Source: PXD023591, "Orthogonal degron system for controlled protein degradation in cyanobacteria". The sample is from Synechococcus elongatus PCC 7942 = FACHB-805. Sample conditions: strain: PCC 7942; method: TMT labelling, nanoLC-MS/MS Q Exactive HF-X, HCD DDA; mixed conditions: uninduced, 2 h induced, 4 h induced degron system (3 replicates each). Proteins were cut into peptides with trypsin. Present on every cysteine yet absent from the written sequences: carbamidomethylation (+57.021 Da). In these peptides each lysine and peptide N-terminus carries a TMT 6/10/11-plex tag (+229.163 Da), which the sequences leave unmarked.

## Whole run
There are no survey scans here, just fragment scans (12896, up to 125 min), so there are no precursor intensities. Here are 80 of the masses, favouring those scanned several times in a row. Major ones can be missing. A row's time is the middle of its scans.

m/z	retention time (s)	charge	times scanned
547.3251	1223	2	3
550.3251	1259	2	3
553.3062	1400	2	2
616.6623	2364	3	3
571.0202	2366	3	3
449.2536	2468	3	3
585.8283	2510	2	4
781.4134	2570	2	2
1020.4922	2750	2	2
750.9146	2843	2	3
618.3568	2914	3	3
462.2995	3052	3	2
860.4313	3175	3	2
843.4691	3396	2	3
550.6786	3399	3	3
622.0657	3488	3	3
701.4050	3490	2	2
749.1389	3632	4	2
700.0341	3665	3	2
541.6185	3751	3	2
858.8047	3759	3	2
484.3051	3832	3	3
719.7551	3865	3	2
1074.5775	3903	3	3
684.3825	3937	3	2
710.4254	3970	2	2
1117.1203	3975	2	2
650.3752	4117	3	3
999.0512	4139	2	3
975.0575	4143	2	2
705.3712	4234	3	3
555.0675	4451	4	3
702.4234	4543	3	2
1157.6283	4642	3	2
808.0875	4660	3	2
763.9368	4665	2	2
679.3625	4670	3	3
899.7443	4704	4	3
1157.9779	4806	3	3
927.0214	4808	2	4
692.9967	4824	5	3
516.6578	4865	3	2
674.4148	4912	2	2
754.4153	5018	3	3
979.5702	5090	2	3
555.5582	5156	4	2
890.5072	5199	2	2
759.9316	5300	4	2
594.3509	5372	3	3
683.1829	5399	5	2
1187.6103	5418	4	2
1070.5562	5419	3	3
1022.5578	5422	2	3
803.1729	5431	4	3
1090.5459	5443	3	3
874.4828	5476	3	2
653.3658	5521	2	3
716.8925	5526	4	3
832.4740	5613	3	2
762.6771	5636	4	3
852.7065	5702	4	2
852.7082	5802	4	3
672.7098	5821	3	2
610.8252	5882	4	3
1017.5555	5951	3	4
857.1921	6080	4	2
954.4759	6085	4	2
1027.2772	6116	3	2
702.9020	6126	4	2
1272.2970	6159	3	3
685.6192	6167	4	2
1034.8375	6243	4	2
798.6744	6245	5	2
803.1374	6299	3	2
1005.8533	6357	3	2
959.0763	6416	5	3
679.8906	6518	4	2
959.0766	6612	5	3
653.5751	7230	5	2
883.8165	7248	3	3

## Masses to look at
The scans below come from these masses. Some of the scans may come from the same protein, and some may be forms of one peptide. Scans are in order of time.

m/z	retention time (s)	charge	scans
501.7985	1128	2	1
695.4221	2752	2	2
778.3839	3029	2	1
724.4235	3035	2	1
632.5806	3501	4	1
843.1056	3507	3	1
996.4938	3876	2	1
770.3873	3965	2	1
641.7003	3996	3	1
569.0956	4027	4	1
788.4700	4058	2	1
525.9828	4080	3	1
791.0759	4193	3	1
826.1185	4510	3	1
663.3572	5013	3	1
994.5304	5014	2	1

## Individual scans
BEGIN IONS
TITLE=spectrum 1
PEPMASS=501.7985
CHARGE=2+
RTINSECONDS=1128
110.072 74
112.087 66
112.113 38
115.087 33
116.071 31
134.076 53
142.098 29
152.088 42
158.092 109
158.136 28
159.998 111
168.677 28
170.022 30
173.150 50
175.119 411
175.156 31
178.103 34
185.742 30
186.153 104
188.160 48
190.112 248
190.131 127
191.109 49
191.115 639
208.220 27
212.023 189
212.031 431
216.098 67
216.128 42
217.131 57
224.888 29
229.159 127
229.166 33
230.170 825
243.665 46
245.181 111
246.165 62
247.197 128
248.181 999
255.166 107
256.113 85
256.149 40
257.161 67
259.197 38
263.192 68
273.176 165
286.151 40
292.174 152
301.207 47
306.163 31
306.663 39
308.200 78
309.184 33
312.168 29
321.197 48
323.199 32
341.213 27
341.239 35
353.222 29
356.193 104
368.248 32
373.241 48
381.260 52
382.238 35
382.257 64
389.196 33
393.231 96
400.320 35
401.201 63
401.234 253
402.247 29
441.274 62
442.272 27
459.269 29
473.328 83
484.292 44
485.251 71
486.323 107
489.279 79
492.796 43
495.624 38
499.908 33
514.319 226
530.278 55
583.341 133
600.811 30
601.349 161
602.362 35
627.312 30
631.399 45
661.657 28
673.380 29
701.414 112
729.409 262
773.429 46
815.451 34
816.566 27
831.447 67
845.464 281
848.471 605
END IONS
Proposed peptide: GNISQVR - 99%
Annotated peaks: y1 (175.12), y3 (402.25), y4 (489.28), y5 (602.36), b2 (401.23), b3 (514.32), b4 (601.35), b5 (729.41), y1-NH3 (158.09), y2-NH3 (257.16), b4-H2O (583.34), a1 (259.20), a2 (373.24), a3 (486.32), a5 (701.41), precursor-H2O++ (492.80), immonium R-NH3 (112.09), cleaved tag (230.17)

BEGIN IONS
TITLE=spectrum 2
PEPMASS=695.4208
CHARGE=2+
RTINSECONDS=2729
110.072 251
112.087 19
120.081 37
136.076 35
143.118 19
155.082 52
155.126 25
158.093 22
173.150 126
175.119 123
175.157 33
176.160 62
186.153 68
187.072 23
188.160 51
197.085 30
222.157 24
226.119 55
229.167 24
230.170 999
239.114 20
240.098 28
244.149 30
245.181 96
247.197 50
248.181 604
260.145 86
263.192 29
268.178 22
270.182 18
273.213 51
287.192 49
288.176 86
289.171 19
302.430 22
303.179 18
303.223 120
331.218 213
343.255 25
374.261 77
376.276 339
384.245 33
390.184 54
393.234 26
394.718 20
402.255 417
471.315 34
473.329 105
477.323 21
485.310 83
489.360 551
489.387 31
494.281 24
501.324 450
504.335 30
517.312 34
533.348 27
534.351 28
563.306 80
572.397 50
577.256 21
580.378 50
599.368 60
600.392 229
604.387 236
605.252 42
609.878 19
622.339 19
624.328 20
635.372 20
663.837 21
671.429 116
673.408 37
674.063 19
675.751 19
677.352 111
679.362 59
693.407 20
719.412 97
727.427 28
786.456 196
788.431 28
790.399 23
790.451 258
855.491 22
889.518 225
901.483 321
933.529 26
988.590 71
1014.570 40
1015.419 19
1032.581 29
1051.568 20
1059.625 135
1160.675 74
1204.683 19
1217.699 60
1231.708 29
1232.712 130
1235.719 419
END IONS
Proposed peptide: TAVVADDLK - 99%
Annotated peaks: y1 (376.28), y2 (489.36), y3 (604.39), y4 (719.41), y5 (790.45), y6 (889.52), y7 (988.59), y8 (1059.63), b1 (331.22), b2 (402.26), b3 (501.32), b4 (600.39), b5 (671.43), b6 (786.46), b7 (901.48), b8 (1014.57), b2-H2O (384.25), a1 (303.22), a2 (374.26), a3 (473.33), a4 (572.40), internal-AD (187.07), internal-AVV (270.18), cleaved tag (230.17)

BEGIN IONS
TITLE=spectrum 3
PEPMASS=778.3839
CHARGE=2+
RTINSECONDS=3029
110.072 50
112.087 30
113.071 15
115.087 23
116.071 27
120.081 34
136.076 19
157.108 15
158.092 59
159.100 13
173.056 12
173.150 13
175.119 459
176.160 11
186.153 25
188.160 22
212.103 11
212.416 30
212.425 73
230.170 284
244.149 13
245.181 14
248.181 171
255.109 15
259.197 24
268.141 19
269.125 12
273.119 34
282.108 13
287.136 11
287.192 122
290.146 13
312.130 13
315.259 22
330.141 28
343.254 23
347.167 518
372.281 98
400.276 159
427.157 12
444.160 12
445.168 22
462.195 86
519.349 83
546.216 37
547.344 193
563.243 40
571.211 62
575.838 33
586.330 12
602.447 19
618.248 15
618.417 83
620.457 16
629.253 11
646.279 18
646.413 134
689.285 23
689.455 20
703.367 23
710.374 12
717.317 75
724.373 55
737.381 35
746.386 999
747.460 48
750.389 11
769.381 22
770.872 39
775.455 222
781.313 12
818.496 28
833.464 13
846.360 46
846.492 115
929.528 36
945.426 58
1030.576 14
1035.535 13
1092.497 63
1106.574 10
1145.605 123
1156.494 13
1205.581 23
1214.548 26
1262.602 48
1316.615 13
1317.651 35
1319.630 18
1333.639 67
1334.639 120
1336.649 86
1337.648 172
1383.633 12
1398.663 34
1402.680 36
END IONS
Proposed peptide: GLFVEAM(ox)TDGDR - 99%
Annotated peaks: y1 (175.12), y2 (290.15), y3 (347.17), y4 (462.20), y5 (563.24), y7 (781.31), y10 (1156.49), b1 (287.19), b2 (400.28), b3 (547.34), b4 (646.41), b5 (775.46), b6 (846.49), y1-H2O (157.11), y1-NH3 (158.09), y2-NH3 (273.12), y3-NH3 (330.14), y4-NH3 (445.17), y5-NH3 (546.22), y6-CH4SO (646.28), y7-CH4SO (717.32), y8-CH4SO (846.36), y9-CH4SO (945.43), y10-CH4SO (1092.50), y11-CH4SO (1205.58), b7-CH4SO (929.53), b8-CH4SO (1030.58), b9-CH4SO (1145.61), b11-CH4SO (1317.65), a1 (259.20), a2 (372.28), a3 (519.35), a4 (618.42), a5 (747.46), a6 (818.50), precursor-CH4SO++ (746.39), precursor-H2O++ (769.38), internal-DG (173.06), immonium R-NH3 (112.09), immonium F (120.08), cleaved tag (230.17)

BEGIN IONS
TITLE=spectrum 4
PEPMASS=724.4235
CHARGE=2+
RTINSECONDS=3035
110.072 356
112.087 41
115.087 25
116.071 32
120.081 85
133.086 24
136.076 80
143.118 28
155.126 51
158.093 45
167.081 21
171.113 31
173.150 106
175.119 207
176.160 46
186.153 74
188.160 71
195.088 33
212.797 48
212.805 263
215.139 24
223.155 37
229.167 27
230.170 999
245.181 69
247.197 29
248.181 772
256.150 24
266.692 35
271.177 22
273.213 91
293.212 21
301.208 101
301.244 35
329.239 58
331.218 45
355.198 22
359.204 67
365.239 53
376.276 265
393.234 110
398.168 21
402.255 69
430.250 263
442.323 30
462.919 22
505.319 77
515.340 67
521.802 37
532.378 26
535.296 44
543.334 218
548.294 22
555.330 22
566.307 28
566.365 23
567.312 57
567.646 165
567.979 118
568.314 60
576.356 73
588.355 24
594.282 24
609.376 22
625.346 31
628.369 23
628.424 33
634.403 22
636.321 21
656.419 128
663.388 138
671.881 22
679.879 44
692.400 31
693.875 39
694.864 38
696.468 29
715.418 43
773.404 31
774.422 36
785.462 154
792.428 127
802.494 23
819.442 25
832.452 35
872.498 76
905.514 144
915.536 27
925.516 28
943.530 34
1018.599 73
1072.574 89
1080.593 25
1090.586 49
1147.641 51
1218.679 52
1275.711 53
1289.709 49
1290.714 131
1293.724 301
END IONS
Proposed peptide: AELLESAEK - 99%
Annotated peaks: y1 (376.28), y2 (505.32), y3 (576.36), y4 (663.39), y5 (792.43), y6 (905.51), y7 (1018.60), y8 (1147.64), b1 (301.21), b2 (430.25), b3 (543.33), b4 (656.42), b5 (785.46), b6 (872.50), b7 (943.53), b8 (1072.57), y5-H2O (774.42), b7-H2O (925.52), a1 (273.21), a2 (402.26), a3 (515.34), a4 (628.42), a7 (915.54), precursor-H2O++ (715.42), cleaved tag (230.17)

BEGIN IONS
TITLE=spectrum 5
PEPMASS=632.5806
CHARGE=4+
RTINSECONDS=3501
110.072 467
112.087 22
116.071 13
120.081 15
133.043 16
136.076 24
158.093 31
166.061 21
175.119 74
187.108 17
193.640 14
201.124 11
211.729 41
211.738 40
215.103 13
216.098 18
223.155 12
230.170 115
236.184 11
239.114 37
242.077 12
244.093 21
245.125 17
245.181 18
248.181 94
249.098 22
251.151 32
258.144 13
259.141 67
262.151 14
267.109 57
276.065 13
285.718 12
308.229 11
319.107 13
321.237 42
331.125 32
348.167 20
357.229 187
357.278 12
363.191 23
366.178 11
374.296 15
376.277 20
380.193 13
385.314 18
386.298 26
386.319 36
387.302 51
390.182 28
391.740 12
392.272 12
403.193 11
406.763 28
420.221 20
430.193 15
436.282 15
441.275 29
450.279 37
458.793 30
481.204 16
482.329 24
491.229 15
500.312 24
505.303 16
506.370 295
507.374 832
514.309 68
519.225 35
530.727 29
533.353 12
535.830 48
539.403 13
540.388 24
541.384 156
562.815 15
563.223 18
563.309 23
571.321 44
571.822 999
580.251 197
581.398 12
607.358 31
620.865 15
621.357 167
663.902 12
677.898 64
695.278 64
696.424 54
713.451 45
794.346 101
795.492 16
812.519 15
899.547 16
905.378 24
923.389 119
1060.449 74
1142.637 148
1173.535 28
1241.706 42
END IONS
Proposed peptide: RLVDVSQDVIIHEVDCGTSR - 99%
Annotated peaks: y1 (175.12), y2 (262.15), y4 (420.22), y5 (580.25), y6 (695.28), y7 (794.35), y8 (923.39), y9 (1060.45), y9++ (530.73), y10 (1173.54), b1++ (193.64), b4 (713.45), b4++ (357.23), b5 (812.52), b5++ (406.76), b6 (899.55), b6++ (450.28), b7++ (514.31), b8 (1142.64), b8++ (571.82), b9 (1241.71), b9++ (621.36), b10++ (677.90), y1-NH3 (158.09), y2-NH3 (245.13), y4-NH3 (403.19), y5-NH3 (563.22), y8-H2O (905.38), b2-NH3 (482.33), b3-NH3 (581.40), b4-NH3 (696.42), b5-NH3 (795.49), b6-H2O++ (441.28), b7-H2O++ (505.30), b8-H2O++ (562.82), b8-NH3++ (563.31), internal-VS (187.11), internal-VD (215.10), internal-SQ (216.10), internal-IH-CO (223.16), internal-HE-CO (239.11), internal-QD (244.09), internal-HE-H2O (249.10), internal-IH (251.15), internal-HE (267.11), internal-DC (276.07), internal-CGT (319.11), internal-SQD (331.13), internal-HEV-H2O (348.17), internal-HEV (366.18), internal-IHE (380.19), internal-DVSQ (430.19), internal-HEVD (481.20), immonium H (110.07), immonium R-NH3 (112.09), immonium C(cam) (133.04), cleaved tag (230.17)

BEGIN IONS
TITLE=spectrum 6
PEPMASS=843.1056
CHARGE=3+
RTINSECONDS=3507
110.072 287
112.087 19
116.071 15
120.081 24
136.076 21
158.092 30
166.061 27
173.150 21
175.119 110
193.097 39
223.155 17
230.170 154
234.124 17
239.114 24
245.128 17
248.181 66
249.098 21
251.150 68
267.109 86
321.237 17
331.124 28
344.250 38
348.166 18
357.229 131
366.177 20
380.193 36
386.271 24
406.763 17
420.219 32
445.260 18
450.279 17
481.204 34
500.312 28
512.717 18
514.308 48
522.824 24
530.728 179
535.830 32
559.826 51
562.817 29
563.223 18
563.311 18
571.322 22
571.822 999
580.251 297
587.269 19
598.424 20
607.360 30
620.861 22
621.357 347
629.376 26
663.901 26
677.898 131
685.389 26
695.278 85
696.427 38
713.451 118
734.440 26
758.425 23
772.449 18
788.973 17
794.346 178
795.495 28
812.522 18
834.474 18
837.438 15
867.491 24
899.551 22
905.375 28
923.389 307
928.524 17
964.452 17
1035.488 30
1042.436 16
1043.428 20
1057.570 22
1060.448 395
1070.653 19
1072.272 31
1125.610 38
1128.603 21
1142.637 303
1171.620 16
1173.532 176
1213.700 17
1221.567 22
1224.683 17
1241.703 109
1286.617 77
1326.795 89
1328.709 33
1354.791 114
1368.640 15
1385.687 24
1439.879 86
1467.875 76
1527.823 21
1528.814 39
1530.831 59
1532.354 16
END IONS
The same neutral mass as scan 5, in a different charge state and at about the same time. The peaks in common include scan 5's y4, y5, y6, y7, y8, y9, y9++ and y10.
Proposed peptide: RLVDVSQDVIIHEVDCGTSR - 99%
Annotated peaks: y1 (175.12), y4 (420.22), y5 (580.25), y6 (695.28), y7 (794.35), y8 (923.39), y9 (1060.45), y9++ (530.73), y10 (1173.53), y10++ (587.27), y11 (1286.62), y12 (1385.69), b1 (386.27), b3 (598.42), b4 (713.45), b4++ (357.23), b5 (812.52), b5++ (406.76), b6 (899.55), b6++ (450.28), b7++ (514.31), b8 (1142.64), b8++ (571.82), b9 (1241.70), b9++ (621.36), b10 (1354.79), b10++ (677.90), b11 (1467.88), b11++ (734.44), b13++ (867.49), y1-NH3 (158.09), y2-NH3 (245.13), y5-NH3 (563.22), y8-H2O (905.38), y9-H2O (1042.44), y9-NH3 (1043.43), b4-NH3 (696.43), b5-NH3 (795.50), b8-NH3 (1125.61), b8-H2O++ (562.82), b8-NH3++ (563.31), b9-NH3 (1224.68), a10 (1326.80), a11 (1439.88), precursor-NH3+++ (837.44), internal-IH-CO (223.16), internal-HE-CO (239.11), internal-HE-H2O (249.10), internal-IH (251.15), internal-HE (267.11), internal-SQD (331.12), internal-HEV-H2O (348.17), internal-HEV (366.18), internal-IHE (380.19), internal-HEVD (481.20), immonium H (110.07), immonium R-NH3 (112.09), cleaved tag (230.17)

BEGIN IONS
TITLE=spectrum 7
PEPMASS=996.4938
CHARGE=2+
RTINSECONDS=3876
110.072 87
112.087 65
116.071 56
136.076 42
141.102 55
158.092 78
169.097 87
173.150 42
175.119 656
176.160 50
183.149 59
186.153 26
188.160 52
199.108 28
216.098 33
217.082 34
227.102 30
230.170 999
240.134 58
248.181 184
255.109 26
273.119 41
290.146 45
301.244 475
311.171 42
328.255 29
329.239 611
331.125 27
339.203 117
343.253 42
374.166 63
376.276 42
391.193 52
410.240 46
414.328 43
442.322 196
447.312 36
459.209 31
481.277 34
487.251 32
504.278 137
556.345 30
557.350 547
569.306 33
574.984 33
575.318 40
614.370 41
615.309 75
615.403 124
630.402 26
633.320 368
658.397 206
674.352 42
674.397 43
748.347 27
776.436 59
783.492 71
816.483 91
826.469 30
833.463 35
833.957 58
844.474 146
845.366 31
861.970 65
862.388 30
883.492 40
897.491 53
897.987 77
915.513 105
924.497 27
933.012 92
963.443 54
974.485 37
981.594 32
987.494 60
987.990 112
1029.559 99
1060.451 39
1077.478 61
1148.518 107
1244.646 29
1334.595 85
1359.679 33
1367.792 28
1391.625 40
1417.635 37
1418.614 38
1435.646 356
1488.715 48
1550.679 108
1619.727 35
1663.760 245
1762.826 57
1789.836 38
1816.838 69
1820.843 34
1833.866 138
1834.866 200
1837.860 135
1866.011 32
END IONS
Proposed peptide: VIDTWANTNDELTDR - 99%
Annotated peaks: y1 (175.12), y2 (290.15), y3 (391.19), y4 (504.28), y5 (633.32), y6 (748.35), y7 (862.39), y8 (963.44), y9 (1077.48), y10 (1148.52), y11 (1334.60), y12 (1435.65), y13 (1550.68), y14 (1663.76), b1 (329.24), b2 (442.32), b3 (557.35), b4 (658.40), b5 (844.47), b6 (915.51), b7 (1029.56), b9 (1244.65), b10 (1359.68), b11 (1488.72), y1-NH3 (158.09), y2-NH3 (273.12), y3-NH3 (374.17), y4-NH3 (487.25), y5-H2O (615.31), y7-NH3 (845.37), y9-NH3 (1060.45), y12-H2O (1417.64), y12-NH3 (1418.61), b5-H2O (826.47), a1 (301.24), a2 (414.33), a4 (630.40), a5 (816.48), precursor-H2O++ (987.49), precursor-NH3++ (987.99), internal-NT (216.10), internal-DT (217.08), internal-TND (331.13), internal-DELT (459.21), immonium R-NH3 (112.09), cleaved tag (230.17)

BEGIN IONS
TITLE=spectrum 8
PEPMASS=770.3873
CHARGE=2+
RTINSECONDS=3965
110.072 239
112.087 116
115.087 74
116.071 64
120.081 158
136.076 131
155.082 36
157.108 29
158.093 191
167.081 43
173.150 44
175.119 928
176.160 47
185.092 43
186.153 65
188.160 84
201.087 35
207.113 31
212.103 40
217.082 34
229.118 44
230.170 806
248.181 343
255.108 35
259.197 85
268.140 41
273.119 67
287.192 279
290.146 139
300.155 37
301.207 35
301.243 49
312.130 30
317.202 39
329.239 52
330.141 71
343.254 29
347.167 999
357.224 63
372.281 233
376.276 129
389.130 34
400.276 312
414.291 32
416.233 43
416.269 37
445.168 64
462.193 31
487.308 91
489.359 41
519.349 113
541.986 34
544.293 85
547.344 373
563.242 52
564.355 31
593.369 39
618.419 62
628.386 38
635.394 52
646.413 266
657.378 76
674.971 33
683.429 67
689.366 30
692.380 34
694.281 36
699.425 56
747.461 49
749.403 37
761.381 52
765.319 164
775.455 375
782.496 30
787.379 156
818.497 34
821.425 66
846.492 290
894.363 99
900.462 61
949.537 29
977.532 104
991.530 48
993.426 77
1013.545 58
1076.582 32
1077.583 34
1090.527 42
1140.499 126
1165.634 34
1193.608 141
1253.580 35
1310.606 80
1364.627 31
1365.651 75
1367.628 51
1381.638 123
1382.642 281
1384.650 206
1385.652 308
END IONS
Against scan 3, this peptide measures about 15.99 Da lighter. Shared peaks include scan 3's b4, b5, b6, y1, y2, y3, y4 and y5. Moved by the same mass: that scan's y7 to 765.32, y10 to 1140.50.
Proposed peptide: GLFVEAMTDGDR - 99%
Annotated peaks: y1 (175.12), y2 (290.15), y3 (347.17), y4 (462.19), y5 (563.24), y6 (694.28), y7 (765.32), y8 (894.36), y9 (993.43), y10 (1140.50), y11 (1253.58), b1 (287.19), b2 (400.28), b3 (547.34), b4 (646.41), b5 (775.46), b6 (846.49), b7 (977.53), b9 (1193.61), b11 (1365.65), y1-H2O (157.11), y1-NH3 (158.09), y2-NH3 (273.12), y3-NH3 (330.14), y4-NH3 (445.17), a1 (259.20), a2 (372.28), a3 (519.35), a4 (618.42), a5 (747.46), a6 (818.50), a7 (949.54), precursor-H2O++ (761.38), internal-EA (201.09), internal-TD (217.08), internal-VE (229.12), internal-VEA (300.16), internal-TDGD (389.13), immonium R-NH3 (112.09), immonium F (120.08), cleaved tag (230.17)

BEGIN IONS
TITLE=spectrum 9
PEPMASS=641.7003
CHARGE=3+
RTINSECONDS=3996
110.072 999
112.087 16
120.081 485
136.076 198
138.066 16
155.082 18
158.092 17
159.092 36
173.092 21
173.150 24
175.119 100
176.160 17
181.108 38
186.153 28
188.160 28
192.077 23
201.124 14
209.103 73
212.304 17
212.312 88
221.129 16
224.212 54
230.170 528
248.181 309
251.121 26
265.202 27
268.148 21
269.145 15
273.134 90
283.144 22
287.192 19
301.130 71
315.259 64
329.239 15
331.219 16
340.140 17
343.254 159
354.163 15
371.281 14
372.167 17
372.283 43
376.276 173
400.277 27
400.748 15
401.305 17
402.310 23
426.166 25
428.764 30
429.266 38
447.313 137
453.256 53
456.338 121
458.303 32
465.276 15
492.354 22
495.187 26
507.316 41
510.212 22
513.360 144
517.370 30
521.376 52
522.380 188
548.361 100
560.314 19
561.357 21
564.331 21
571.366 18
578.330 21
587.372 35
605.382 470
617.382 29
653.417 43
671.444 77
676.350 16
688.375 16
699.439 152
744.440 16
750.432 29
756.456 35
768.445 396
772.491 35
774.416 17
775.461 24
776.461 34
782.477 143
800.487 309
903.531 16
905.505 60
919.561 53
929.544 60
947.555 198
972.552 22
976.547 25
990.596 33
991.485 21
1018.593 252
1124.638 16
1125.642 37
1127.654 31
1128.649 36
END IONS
Proposed peptide: LIGWTFAHYGTAK - 99%
Annotated peaks: y1 (376.28), y2 (447.31), y3 (548.36), y4 (605.38), y5 (768.45), y6 (905.51), y6++ (453.26), y7 (976.55), b1 (343.25), b2 (456.34), b3 (513.36), b4 (699.44), b5 (800.49), b6 (947.56), b7 (1018.59), b8++ (578.33), b10++ (688.38), b12++ (774.42), y4-H2O (587.37), y5-H2O (750.43), b5-H2O (782.48), b6-H2O (929.54), a1 (315.26), a4 (671.44), a5 (772.49), a6 (919.56), a7 (990.60), internal-TA-H2O (155.08), internal-TA (173.09), internal-AH-CO (181.11), internal-AH (209.10), internal-HY-CO (273.13), internal-HY (301.13), internal-AHY (372.17), immonium H (110.07), immonium F (120.08), immonium Y (136.08), immonium W (159.09), cleaved tag (230.17)

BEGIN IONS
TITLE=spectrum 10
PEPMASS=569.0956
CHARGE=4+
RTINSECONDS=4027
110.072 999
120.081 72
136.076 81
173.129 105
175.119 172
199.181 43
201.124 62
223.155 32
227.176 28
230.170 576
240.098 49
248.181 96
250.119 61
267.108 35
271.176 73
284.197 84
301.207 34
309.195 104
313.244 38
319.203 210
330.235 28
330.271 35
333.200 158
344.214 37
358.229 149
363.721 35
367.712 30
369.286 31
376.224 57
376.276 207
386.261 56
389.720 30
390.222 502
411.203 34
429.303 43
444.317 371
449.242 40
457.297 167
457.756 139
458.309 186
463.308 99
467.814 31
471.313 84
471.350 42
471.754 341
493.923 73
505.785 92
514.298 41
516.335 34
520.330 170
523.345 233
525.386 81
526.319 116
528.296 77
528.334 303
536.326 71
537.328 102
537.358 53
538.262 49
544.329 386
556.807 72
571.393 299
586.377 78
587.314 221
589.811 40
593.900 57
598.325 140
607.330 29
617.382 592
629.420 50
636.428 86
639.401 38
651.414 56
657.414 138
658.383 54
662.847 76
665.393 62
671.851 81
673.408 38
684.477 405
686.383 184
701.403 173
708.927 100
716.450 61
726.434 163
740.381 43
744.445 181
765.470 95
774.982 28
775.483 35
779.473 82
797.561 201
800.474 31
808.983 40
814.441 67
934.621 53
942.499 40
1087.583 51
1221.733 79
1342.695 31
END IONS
Proposed peptide: AGVSISIDDLKVPGSK - 99%
Annotated peaks: y1 (376.28), y2 (463.31), y3 (520.33), y4 (617.38), y4++ (309.20), y5 (716.45), y6++ (537.36), y7++ (593.90), y8++ (651.41), y9++ (708.93), y10++ (765.47), y11++ (808.98), b1 (301.21), b2 (358.23), b3 (457.30), b4 (544.33), b5 (657.41), b6 (744.45), b9 (1087.58), b11++ (779.47), y2-H2O++ (223.16), y11-NH3++ (800.47), b4-H2O (526.32), b5-H2O (639.40), b6-H2O (726.43), a2 (330.24), a3 (429.30), a4 (516.34), a5 (629.42), internal-DLK (586.38), internal-DDLK (701.40), cleaved tag (230.17)
Another precursor seems to contribute: QLGHNYIGTEHLLLGLIR, 4+, precursor 569.83. Ions: y1 (175.12), y4 (458.31), b2 (471.31), b3 (528.33), y5 (571.39), b4 (665.39), y6 (684.48), y7 (797.56), y8 (934.62), b6 (942.50), y11 (1221.73), b10 (1342.70)

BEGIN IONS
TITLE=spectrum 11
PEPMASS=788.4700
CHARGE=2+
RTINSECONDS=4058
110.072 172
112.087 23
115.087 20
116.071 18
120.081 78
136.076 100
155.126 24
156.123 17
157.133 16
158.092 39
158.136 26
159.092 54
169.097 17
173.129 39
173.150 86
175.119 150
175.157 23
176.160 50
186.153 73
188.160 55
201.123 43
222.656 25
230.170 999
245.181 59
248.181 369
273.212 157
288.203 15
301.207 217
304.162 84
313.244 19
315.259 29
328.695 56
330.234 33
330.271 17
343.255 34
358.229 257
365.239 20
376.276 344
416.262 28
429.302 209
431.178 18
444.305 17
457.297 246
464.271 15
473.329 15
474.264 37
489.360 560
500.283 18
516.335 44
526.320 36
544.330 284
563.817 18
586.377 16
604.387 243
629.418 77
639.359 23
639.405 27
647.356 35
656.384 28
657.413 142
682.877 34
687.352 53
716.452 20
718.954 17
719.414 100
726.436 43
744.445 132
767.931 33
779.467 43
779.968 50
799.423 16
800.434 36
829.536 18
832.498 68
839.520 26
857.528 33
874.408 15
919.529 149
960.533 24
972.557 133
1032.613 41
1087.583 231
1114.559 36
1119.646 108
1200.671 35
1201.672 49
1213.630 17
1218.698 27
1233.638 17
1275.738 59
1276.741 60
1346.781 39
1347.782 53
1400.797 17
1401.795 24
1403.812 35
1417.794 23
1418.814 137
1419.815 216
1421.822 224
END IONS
Compared with scan 10, this peptide measures about 697.43 Da lighter. Shared peaks include that scan's b1, b2, b3, b4, b5, b6, b9 and y1.
Proposed peptide: AGVSISIDDLK - 99%
Annotated peaks: y1 (376.28), y2 (489.36), y3 (604.39), y4 (719.41), y5 (832.50), y6 (919.53), y7 (1032.61), y8 (1119.65), y10 (1275.74), b1 (301.21), b2 (358.23), b3 (457.30), b4 (544.33), b5 (657.41), b6 (744.45), b7 (857.53), b8 (972.56), b9 (1087.58), b10 (1200.67), y3-H2O (586.38), b4-H2O (526.32), b5-H2O (639.41), b6-H2O (726.44), b7-H2O (839.52), a1 (273.21), a2 (330.23), a3 (429.30), a4 (516.34), a5 (629.42), a6 (716.45), a7 (829.54), precursor-H2O++ (779.47), internal-SI-CO (173.13), internal-SI (201.12), internal-SIDD (431.18), cleaved tag (230.17), precursor-H2O++ isotope (779.97), b10 isotope (1201.67), y10 isotope (1276.74)
Another precursor seems to contribute: AQEELQADVILVGDPDRLR, 3+, precursor 789.43. Ions: y1 (175.12), y2 (288.20), y3 (444.31), y5 (656.38), b4 (687.35), b5 (800.43), b8 (1114.56), b9 (1213.63)

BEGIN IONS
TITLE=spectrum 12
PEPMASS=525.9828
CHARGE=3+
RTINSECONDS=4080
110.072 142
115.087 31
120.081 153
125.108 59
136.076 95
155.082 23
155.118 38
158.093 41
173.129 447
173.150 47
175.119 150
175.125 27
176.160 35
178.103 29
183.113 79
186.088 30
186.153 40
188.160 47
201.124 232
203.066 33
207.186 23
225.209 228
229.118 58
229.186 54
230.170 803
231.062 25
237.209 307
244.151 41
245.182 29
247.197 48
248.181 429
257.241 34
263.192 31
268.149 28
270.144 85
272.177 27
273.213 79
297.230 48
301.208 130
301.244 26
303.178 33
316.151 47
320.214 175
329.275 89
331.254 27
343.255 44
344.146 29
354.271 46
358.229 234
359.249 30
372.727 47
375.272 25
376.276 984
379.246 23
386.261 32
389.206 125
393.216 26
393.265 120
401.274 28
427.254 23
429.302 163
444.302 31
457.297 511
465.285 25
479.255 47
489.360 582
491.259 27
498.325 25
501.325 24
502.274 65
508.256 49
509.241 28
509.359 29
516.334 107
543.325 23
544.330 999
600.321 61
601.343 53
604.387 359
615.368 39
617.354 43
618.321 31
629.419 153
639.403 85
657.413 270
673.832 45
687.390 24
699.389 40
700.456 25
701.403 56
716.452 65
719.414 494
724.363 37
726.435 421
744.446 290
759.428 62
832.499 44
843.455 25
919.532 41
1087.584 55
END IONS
Same neutral mass as scan 11, at another charge and at about the same time. Recurring here: that scan's b6, b9, y1, y2, y3, y4, y5 and y6.
Proposed peptide: AGVSISIDDLK - 99%
Annotated peaks: y1 (376.28), y2 (489.36), y2++ (245.18), y3 (604.39), y4 (719.41), y5 (832.50), y6 (919.53), b1 (301.21), b2 (358.23), b3 (457.30), b4 (544.33), b5 (657.41), b6 (744.45), b9 (1087.58), y1-NH3 (359.25), y4-H2O (701.40), y9-NH3++ (601.34), b5-H2O (639.40), b6-H2O (726.44), a1 (273.21), a3 (429.30), a4 (516.33), a5 (629.42), a6 (716.45), internal-SI-CO (173.13), internal-SI-H2O (183.11), internal-SI (201.12), internal-DD-CO (203.07), internal-ID (229.12), internal-DD (231.06), internal-SID (316.15), internal-IDD (344.15), cleaved tag (230.17)

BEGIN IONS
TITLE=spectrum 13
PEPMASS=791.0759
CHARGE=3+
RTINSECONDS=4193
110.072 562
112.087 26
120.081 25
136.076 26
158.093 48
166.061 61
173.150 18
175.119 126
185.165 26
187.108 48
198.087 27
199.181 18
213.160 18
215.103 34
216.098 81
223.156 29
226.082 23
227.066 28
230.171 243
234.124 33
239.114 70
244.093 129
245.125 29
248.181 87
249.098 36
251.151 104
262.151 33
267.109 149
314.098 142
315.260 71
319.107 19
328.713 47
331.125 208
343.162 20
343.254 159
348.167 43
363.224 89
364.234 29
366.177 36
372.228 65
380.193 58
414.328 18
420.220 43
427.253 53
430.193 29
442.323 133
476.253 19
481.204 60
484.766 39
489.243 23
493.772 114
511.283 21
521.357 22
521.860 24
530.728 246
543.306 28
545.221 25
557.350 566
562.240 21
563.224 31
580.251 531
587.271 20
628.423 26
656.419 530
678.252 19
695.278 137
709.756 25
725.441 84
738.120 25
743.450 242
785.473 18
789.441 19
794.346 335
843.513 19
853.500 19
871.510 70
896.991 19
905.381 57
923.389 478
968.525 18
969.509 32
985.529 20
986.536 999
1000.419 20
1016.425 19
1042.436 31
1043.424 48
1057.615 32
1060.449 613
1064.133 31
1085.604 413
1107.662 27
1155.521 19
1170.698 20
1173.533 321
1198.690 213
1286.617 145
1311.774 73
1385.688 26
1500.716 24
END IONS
Against scan 5, the neutral mass is about 156.09 Da lighter. Shared peaks include that scan's y4, y5, y6, y7, y8, y9, y9++ and y10. Moved by the same mass: scan 5's b4 to 557.35 (b3 here), b5 to 656.42 (b4 here), b6 to 743.45 (b5 here), b8 to 986.54 (b7 here), b9 to 1085.60 (b8 here).
Proposed peptide: LVDVSQDVIIHEVDCGTSR - 99%
Annotated peaks: y1 (175.12), y2 (262.15), y4 (420.22), y5 (580.25), y6 (695.28), y7 (794.35), y8 (923.39), y9 (1060.45), y9++ (530.73), y10 (1173.53), y10++ (587.27), y11 (1286.62), y12 (1385.69), y13 (1500.72), b1 (343.25), b2 (442.32), b3 (557.35), b4 (656.42), b5 (743.45), b6 (871.51), b7 (986.54), b8 (1085.60), b9 (1198.69), b10 (1311.77), b12++ (789.44), y1-NH3 (158.09), y2-NH3 (245.13), y5-H2O (562.24), y5-NH3 (563.22), y6-NH3 (678.25), y8-H2O (905.38), y9-H2O (1042.44), y9-NH3 (1043.42), y10-H2O (1155.52), b5-H2O (725.44), b6-H2O (853.50), b7-H2O (968.53), b7-NH3 (969.51), a1 (315.26), a2 (414.33), a4 (628.42), a6 (843.51), a8 (1057.62), a9 (1170.70), internal-VI-CO (185.17), internal-VS (187.11), internal-SQ-H2O (198.09), internal-VI (213.16), internal-VD (215.10), internal-SQ (216.10), internal-IH-CO (223.16), internal-HE-CO (239.11), internal-QD (244.09), internal-HE-H2O (249.10), internal-IH (251.15), internal-HE (267.11), internal-CGT (319.11), internal-SQD (331.13), internal-QDV (343.16), internal-HEV-H2O (348.17), internal-IIH (364.23), internal-HEV (366.18), internal-IHE (380.19), internal-DVSQ (430.19), internal-HEVD (481.20), immonium H (110.07), immonium R-NH3 (112.09), cleaved tag (230.17)

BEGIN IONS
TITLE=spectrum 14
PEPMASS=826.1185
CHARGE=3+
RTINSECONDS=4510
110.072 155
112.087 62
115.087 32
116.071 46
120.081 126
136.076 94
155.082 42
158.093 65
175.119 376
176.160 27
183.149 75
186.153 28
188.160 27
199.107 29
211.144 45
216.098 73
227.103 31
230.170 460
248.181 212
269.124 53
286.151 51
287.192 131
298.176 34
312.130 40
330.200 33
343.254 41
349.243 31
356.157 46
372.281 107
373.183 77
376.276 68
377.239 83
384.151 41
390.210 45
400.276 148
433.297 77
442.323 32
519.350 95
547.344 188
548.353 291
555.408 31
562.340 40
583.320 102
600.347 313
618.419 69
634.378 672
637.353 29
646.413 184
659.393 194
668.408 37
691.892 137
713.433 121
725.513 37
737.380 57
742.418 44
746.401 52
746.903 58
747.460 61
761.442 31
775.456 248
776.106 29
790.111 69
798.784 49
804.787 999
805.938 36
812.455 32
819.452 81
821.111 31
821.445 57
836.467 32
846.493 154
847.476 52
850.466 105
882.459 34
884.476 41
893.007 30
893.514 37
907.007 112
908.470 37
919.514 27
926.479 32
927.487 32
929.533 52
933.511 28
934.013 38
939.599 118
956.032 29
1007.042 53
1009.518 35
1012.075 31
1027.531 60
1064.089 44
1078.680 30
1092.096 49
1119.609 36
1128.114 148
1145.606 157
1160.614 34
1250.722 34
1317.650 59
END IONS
Compared with scan 3, this peptide measures about 920.58 Da heavier. Shared peaks include scan 3's b1, b2, b3, b4, b5, b6 and y1.
Proposed peptide: GLFVEAM(ox)TDGDRILIPISQR - 99%
Annotated peaks: y1 (175.12), y3 (390.21), y5 (600.35), y6 (713.43), y8 (939.60), y9++ (548.35), y11++ (634.38), y12++ (691.89), y13++ (742.42), b1 (287.19), b2 (400.28), b3 (547.34), b4 (646.41), b5 (775.46), b6 (846.49), b14++ (882.46), y1-NH3 (158.09), y2-NH3 (286.15), y3-NH3 (373.18), y5-NH3 (583.32), y9-NH3 (1078.68), y11-NH3 (1250.72), b7-CH4SO (929.53), b9-CH4SO (1145.61), b11-CH4SO (1317.65), a2 (372.28), a3 (519.35), a4 (618.42), a5 (747.46), precursor-CH4SO+++ (804.79), internal-IP-CO (183.15), internal-IP (211.14), internal-SQ (216.10), internal-PIS (298.18), immonium R-NH3 (112.09), immonium F (120.08), cleaved tag (230.17)

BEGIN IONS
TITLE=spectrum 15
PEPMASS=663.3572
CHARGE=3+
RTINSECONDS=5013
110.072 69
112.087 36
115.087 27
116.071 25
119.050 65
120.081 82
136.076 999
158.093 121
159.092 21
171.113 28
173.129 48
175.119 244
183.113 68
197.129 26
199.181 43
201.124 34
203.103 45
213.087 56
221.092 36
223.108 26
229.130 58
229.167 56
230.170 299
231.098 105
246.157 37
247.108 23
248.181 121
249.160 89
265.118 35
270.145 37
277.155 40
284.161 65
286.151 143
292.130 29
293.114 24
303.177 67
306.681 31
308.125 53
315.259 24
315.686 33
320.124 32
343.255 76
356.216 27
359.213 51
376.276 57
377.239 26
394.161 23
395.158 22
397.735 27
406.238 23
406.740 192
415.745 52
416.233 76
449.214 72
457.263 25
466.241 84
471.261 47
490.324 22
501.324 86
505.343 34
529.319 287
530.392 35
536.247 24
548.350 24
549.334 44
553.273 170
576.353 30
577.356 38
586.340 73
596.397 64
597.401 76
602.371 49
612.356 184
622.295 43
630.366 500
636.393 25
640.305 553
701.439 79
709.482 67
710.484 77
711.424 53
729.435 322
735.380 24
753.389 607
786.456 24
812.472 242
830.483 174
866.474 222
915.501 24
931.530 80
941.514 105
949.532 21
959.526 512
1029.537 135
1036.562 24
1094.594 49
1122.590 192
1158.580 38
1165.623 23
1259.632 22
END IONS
Proposed peptide: EGLTVTEYIISSYGAR - 99%
Annotated peaks: y1 (175.12), y2 (246.16), y3 (303.18), y4 (466.24), y5 (553.27), y6 (640.31), y7 (753.39), y8 (866.47), y9 (1029.54), y10 (1158.58), y11 (1259.63), b1 (359.21), b2 (416.23), b3 (529.32), b4 (630.37), b5 (729.44), b6 (830.48), b7 (959.53), b8 (1122.59), y1-NH3 (158.09), y2-NH3 (229.13), y3-NH3 (286.15), y4-NH3 (449.21), y5-NH3 (536.25), y6-H2O (622.30), y7-H2O (735.38), b4-H2O (612.36), b5-H2O (711.42), b6-H2O (812.47), b7-H2O (941.51), a3 (501.32), a4 (602.37), a5 (701.44), a7 (931.53), a8 (1094.59), internal-GL (171.11), internal-TV-CO (173.13), internal-TV-H2O (183.11), internal-TV (201.12), internal-TE-CO (203.10), internal-TE-H2O (213.09), internal-YG (221.09), internal-TE (231.10), internal-YI-CO (249.16), internal-EY-CO (265.12), internal-YI (277.16), internal-YGA (292.13), internal-EY (293.11), internal-SYG (308.13), internal-TEY (394.16), internal-SSYG (395.16), immonium R-NH3 (112.09), immonium Y (136.08), cleaved tag (230.17)

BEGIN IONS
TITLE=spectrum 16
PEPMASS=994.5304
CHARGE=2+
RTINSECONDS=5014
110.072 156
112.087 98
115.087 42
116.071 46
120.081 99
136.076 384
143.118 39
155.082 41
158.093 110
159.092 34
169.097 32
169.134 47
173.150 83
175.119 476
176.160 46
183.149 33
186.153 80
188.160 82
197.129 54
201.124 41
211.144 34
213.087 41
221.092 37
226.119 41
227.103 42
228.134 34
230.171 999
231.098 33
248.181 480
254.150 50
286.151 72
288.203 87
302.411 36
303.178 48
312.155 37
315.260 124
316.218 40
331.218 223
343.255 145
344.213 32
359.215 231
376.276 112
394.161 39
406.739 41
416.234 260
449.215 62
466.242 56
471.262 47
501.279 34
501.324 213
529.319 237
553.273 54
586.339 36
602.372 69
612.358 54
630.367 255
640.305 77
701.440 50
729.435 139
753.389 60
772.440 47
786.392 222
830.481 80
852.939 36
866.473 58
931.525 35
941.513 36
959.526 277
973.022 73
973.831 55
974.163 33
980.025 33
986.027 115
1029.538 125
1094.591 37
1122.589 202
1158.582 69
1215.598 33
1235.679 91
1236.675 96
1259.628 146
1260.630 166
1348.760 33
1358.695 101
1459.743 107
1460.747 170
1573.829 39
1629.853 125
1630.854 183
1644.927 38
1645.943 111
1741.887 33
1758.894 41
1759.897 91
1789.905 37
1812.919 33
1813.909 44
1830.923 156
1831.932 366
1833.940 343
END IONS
Same neutral mass as scan 15, at another charge and at about the same time. Shared peaks include that scan's y4, y5, y6, y7, y8, y9, y10 and y11.
Proposed peptide: EGLTVTEYIISSYGAR - 99%
Annotated peaks: y1 (175.12), y3 (303.18), y4 (466.24), y5 (553.27), y6 (640.31), y7 (753.39), y8 (866.47), y9 (1029.54), y10 (1158.58), y11 (1259.63), y12 (1358.70), y13 (1459.74), y15 (1629.85), b1 (359.22), b2 (416.23), b3 (529.32), b4 (630.37), b5 (729.44), b6 (830.48), b7 (959.53), b8 (1122.59), b9 (1235.68), b10 (1348.76), y1-NH3 (158.09), y3-NH3 (286.15), y4-NH3 (449.22), b4-H2O (612.36), b7-H2O (941.51), a1 (331.22), a3 (501.32), a4 (602.37), a5 (701.44), a7 (931.53), a8 (1094.59), precursor-NH3++ (986.03), internal-TV (201.12), internal-TE-H2O (213.09), internal-YG (221.09), internal-TE (231.10), internal-TEY (394.16), immonium R-NH3 (112.09), immonium Y (136.08), cleaved tag (230.17), b9 isotope (1236.68), y11 isotope (1260.63), y13 isotope (1460.75), y15 isotope (1630.85)

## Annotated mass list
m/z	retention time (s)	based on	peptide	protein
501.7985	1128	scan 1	GNISQVR	rpoC2
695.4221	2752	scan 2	TAVVADDLK	rpoC2
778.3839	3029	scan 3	GLFVEAM(ox)TDGDR	rpoC2
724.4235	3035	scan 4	AELLESAEK	rpoC2
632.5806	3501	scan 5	RLVDVSQDVIIHEVDCGTSR	rpoC2
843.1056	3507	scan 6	RLVDVSQDVIIHEVDCGTSR	rpoC2
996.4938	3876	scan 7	VIDTWANTNDELTDR	rpoC2
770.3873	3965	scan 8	GLFVEAMTDGDR	rpoC2
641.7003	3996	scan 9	LIGWTFAHYGTAK	rpoC2
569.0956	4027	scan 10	AGVSISIDDLKVPGSK	rpoC2
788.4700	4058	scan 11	AGVSISIDDLK	rpoC2
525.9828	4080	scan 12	AGVSISIDDLK	rpoC2
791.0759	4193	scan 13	LVDVSQDVIIHEVDCGTSR	rpoC2
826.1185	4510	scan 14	GLFVEAM(ox)TDGDRILIPISQR	rpoC2
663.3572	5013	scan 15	EGLTVTEYIISSYGAR	rpoC2
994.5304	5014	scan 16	EGLTVTEYIISSYGAR	rpoC2

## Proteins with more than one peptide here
- Scans 1, 2, 3, 4, 5, 6, 7, 8, 9, 10, 11, 12, 13, 14, 15 and 16: 12 peptides of DNA-directed RNA polymerase subunit beta' (rpoC2, Q31N15). These scans cover residues 23-44, 54-78, 101-115, 139-145, 172-187 and 206-245 of its 1318 residues.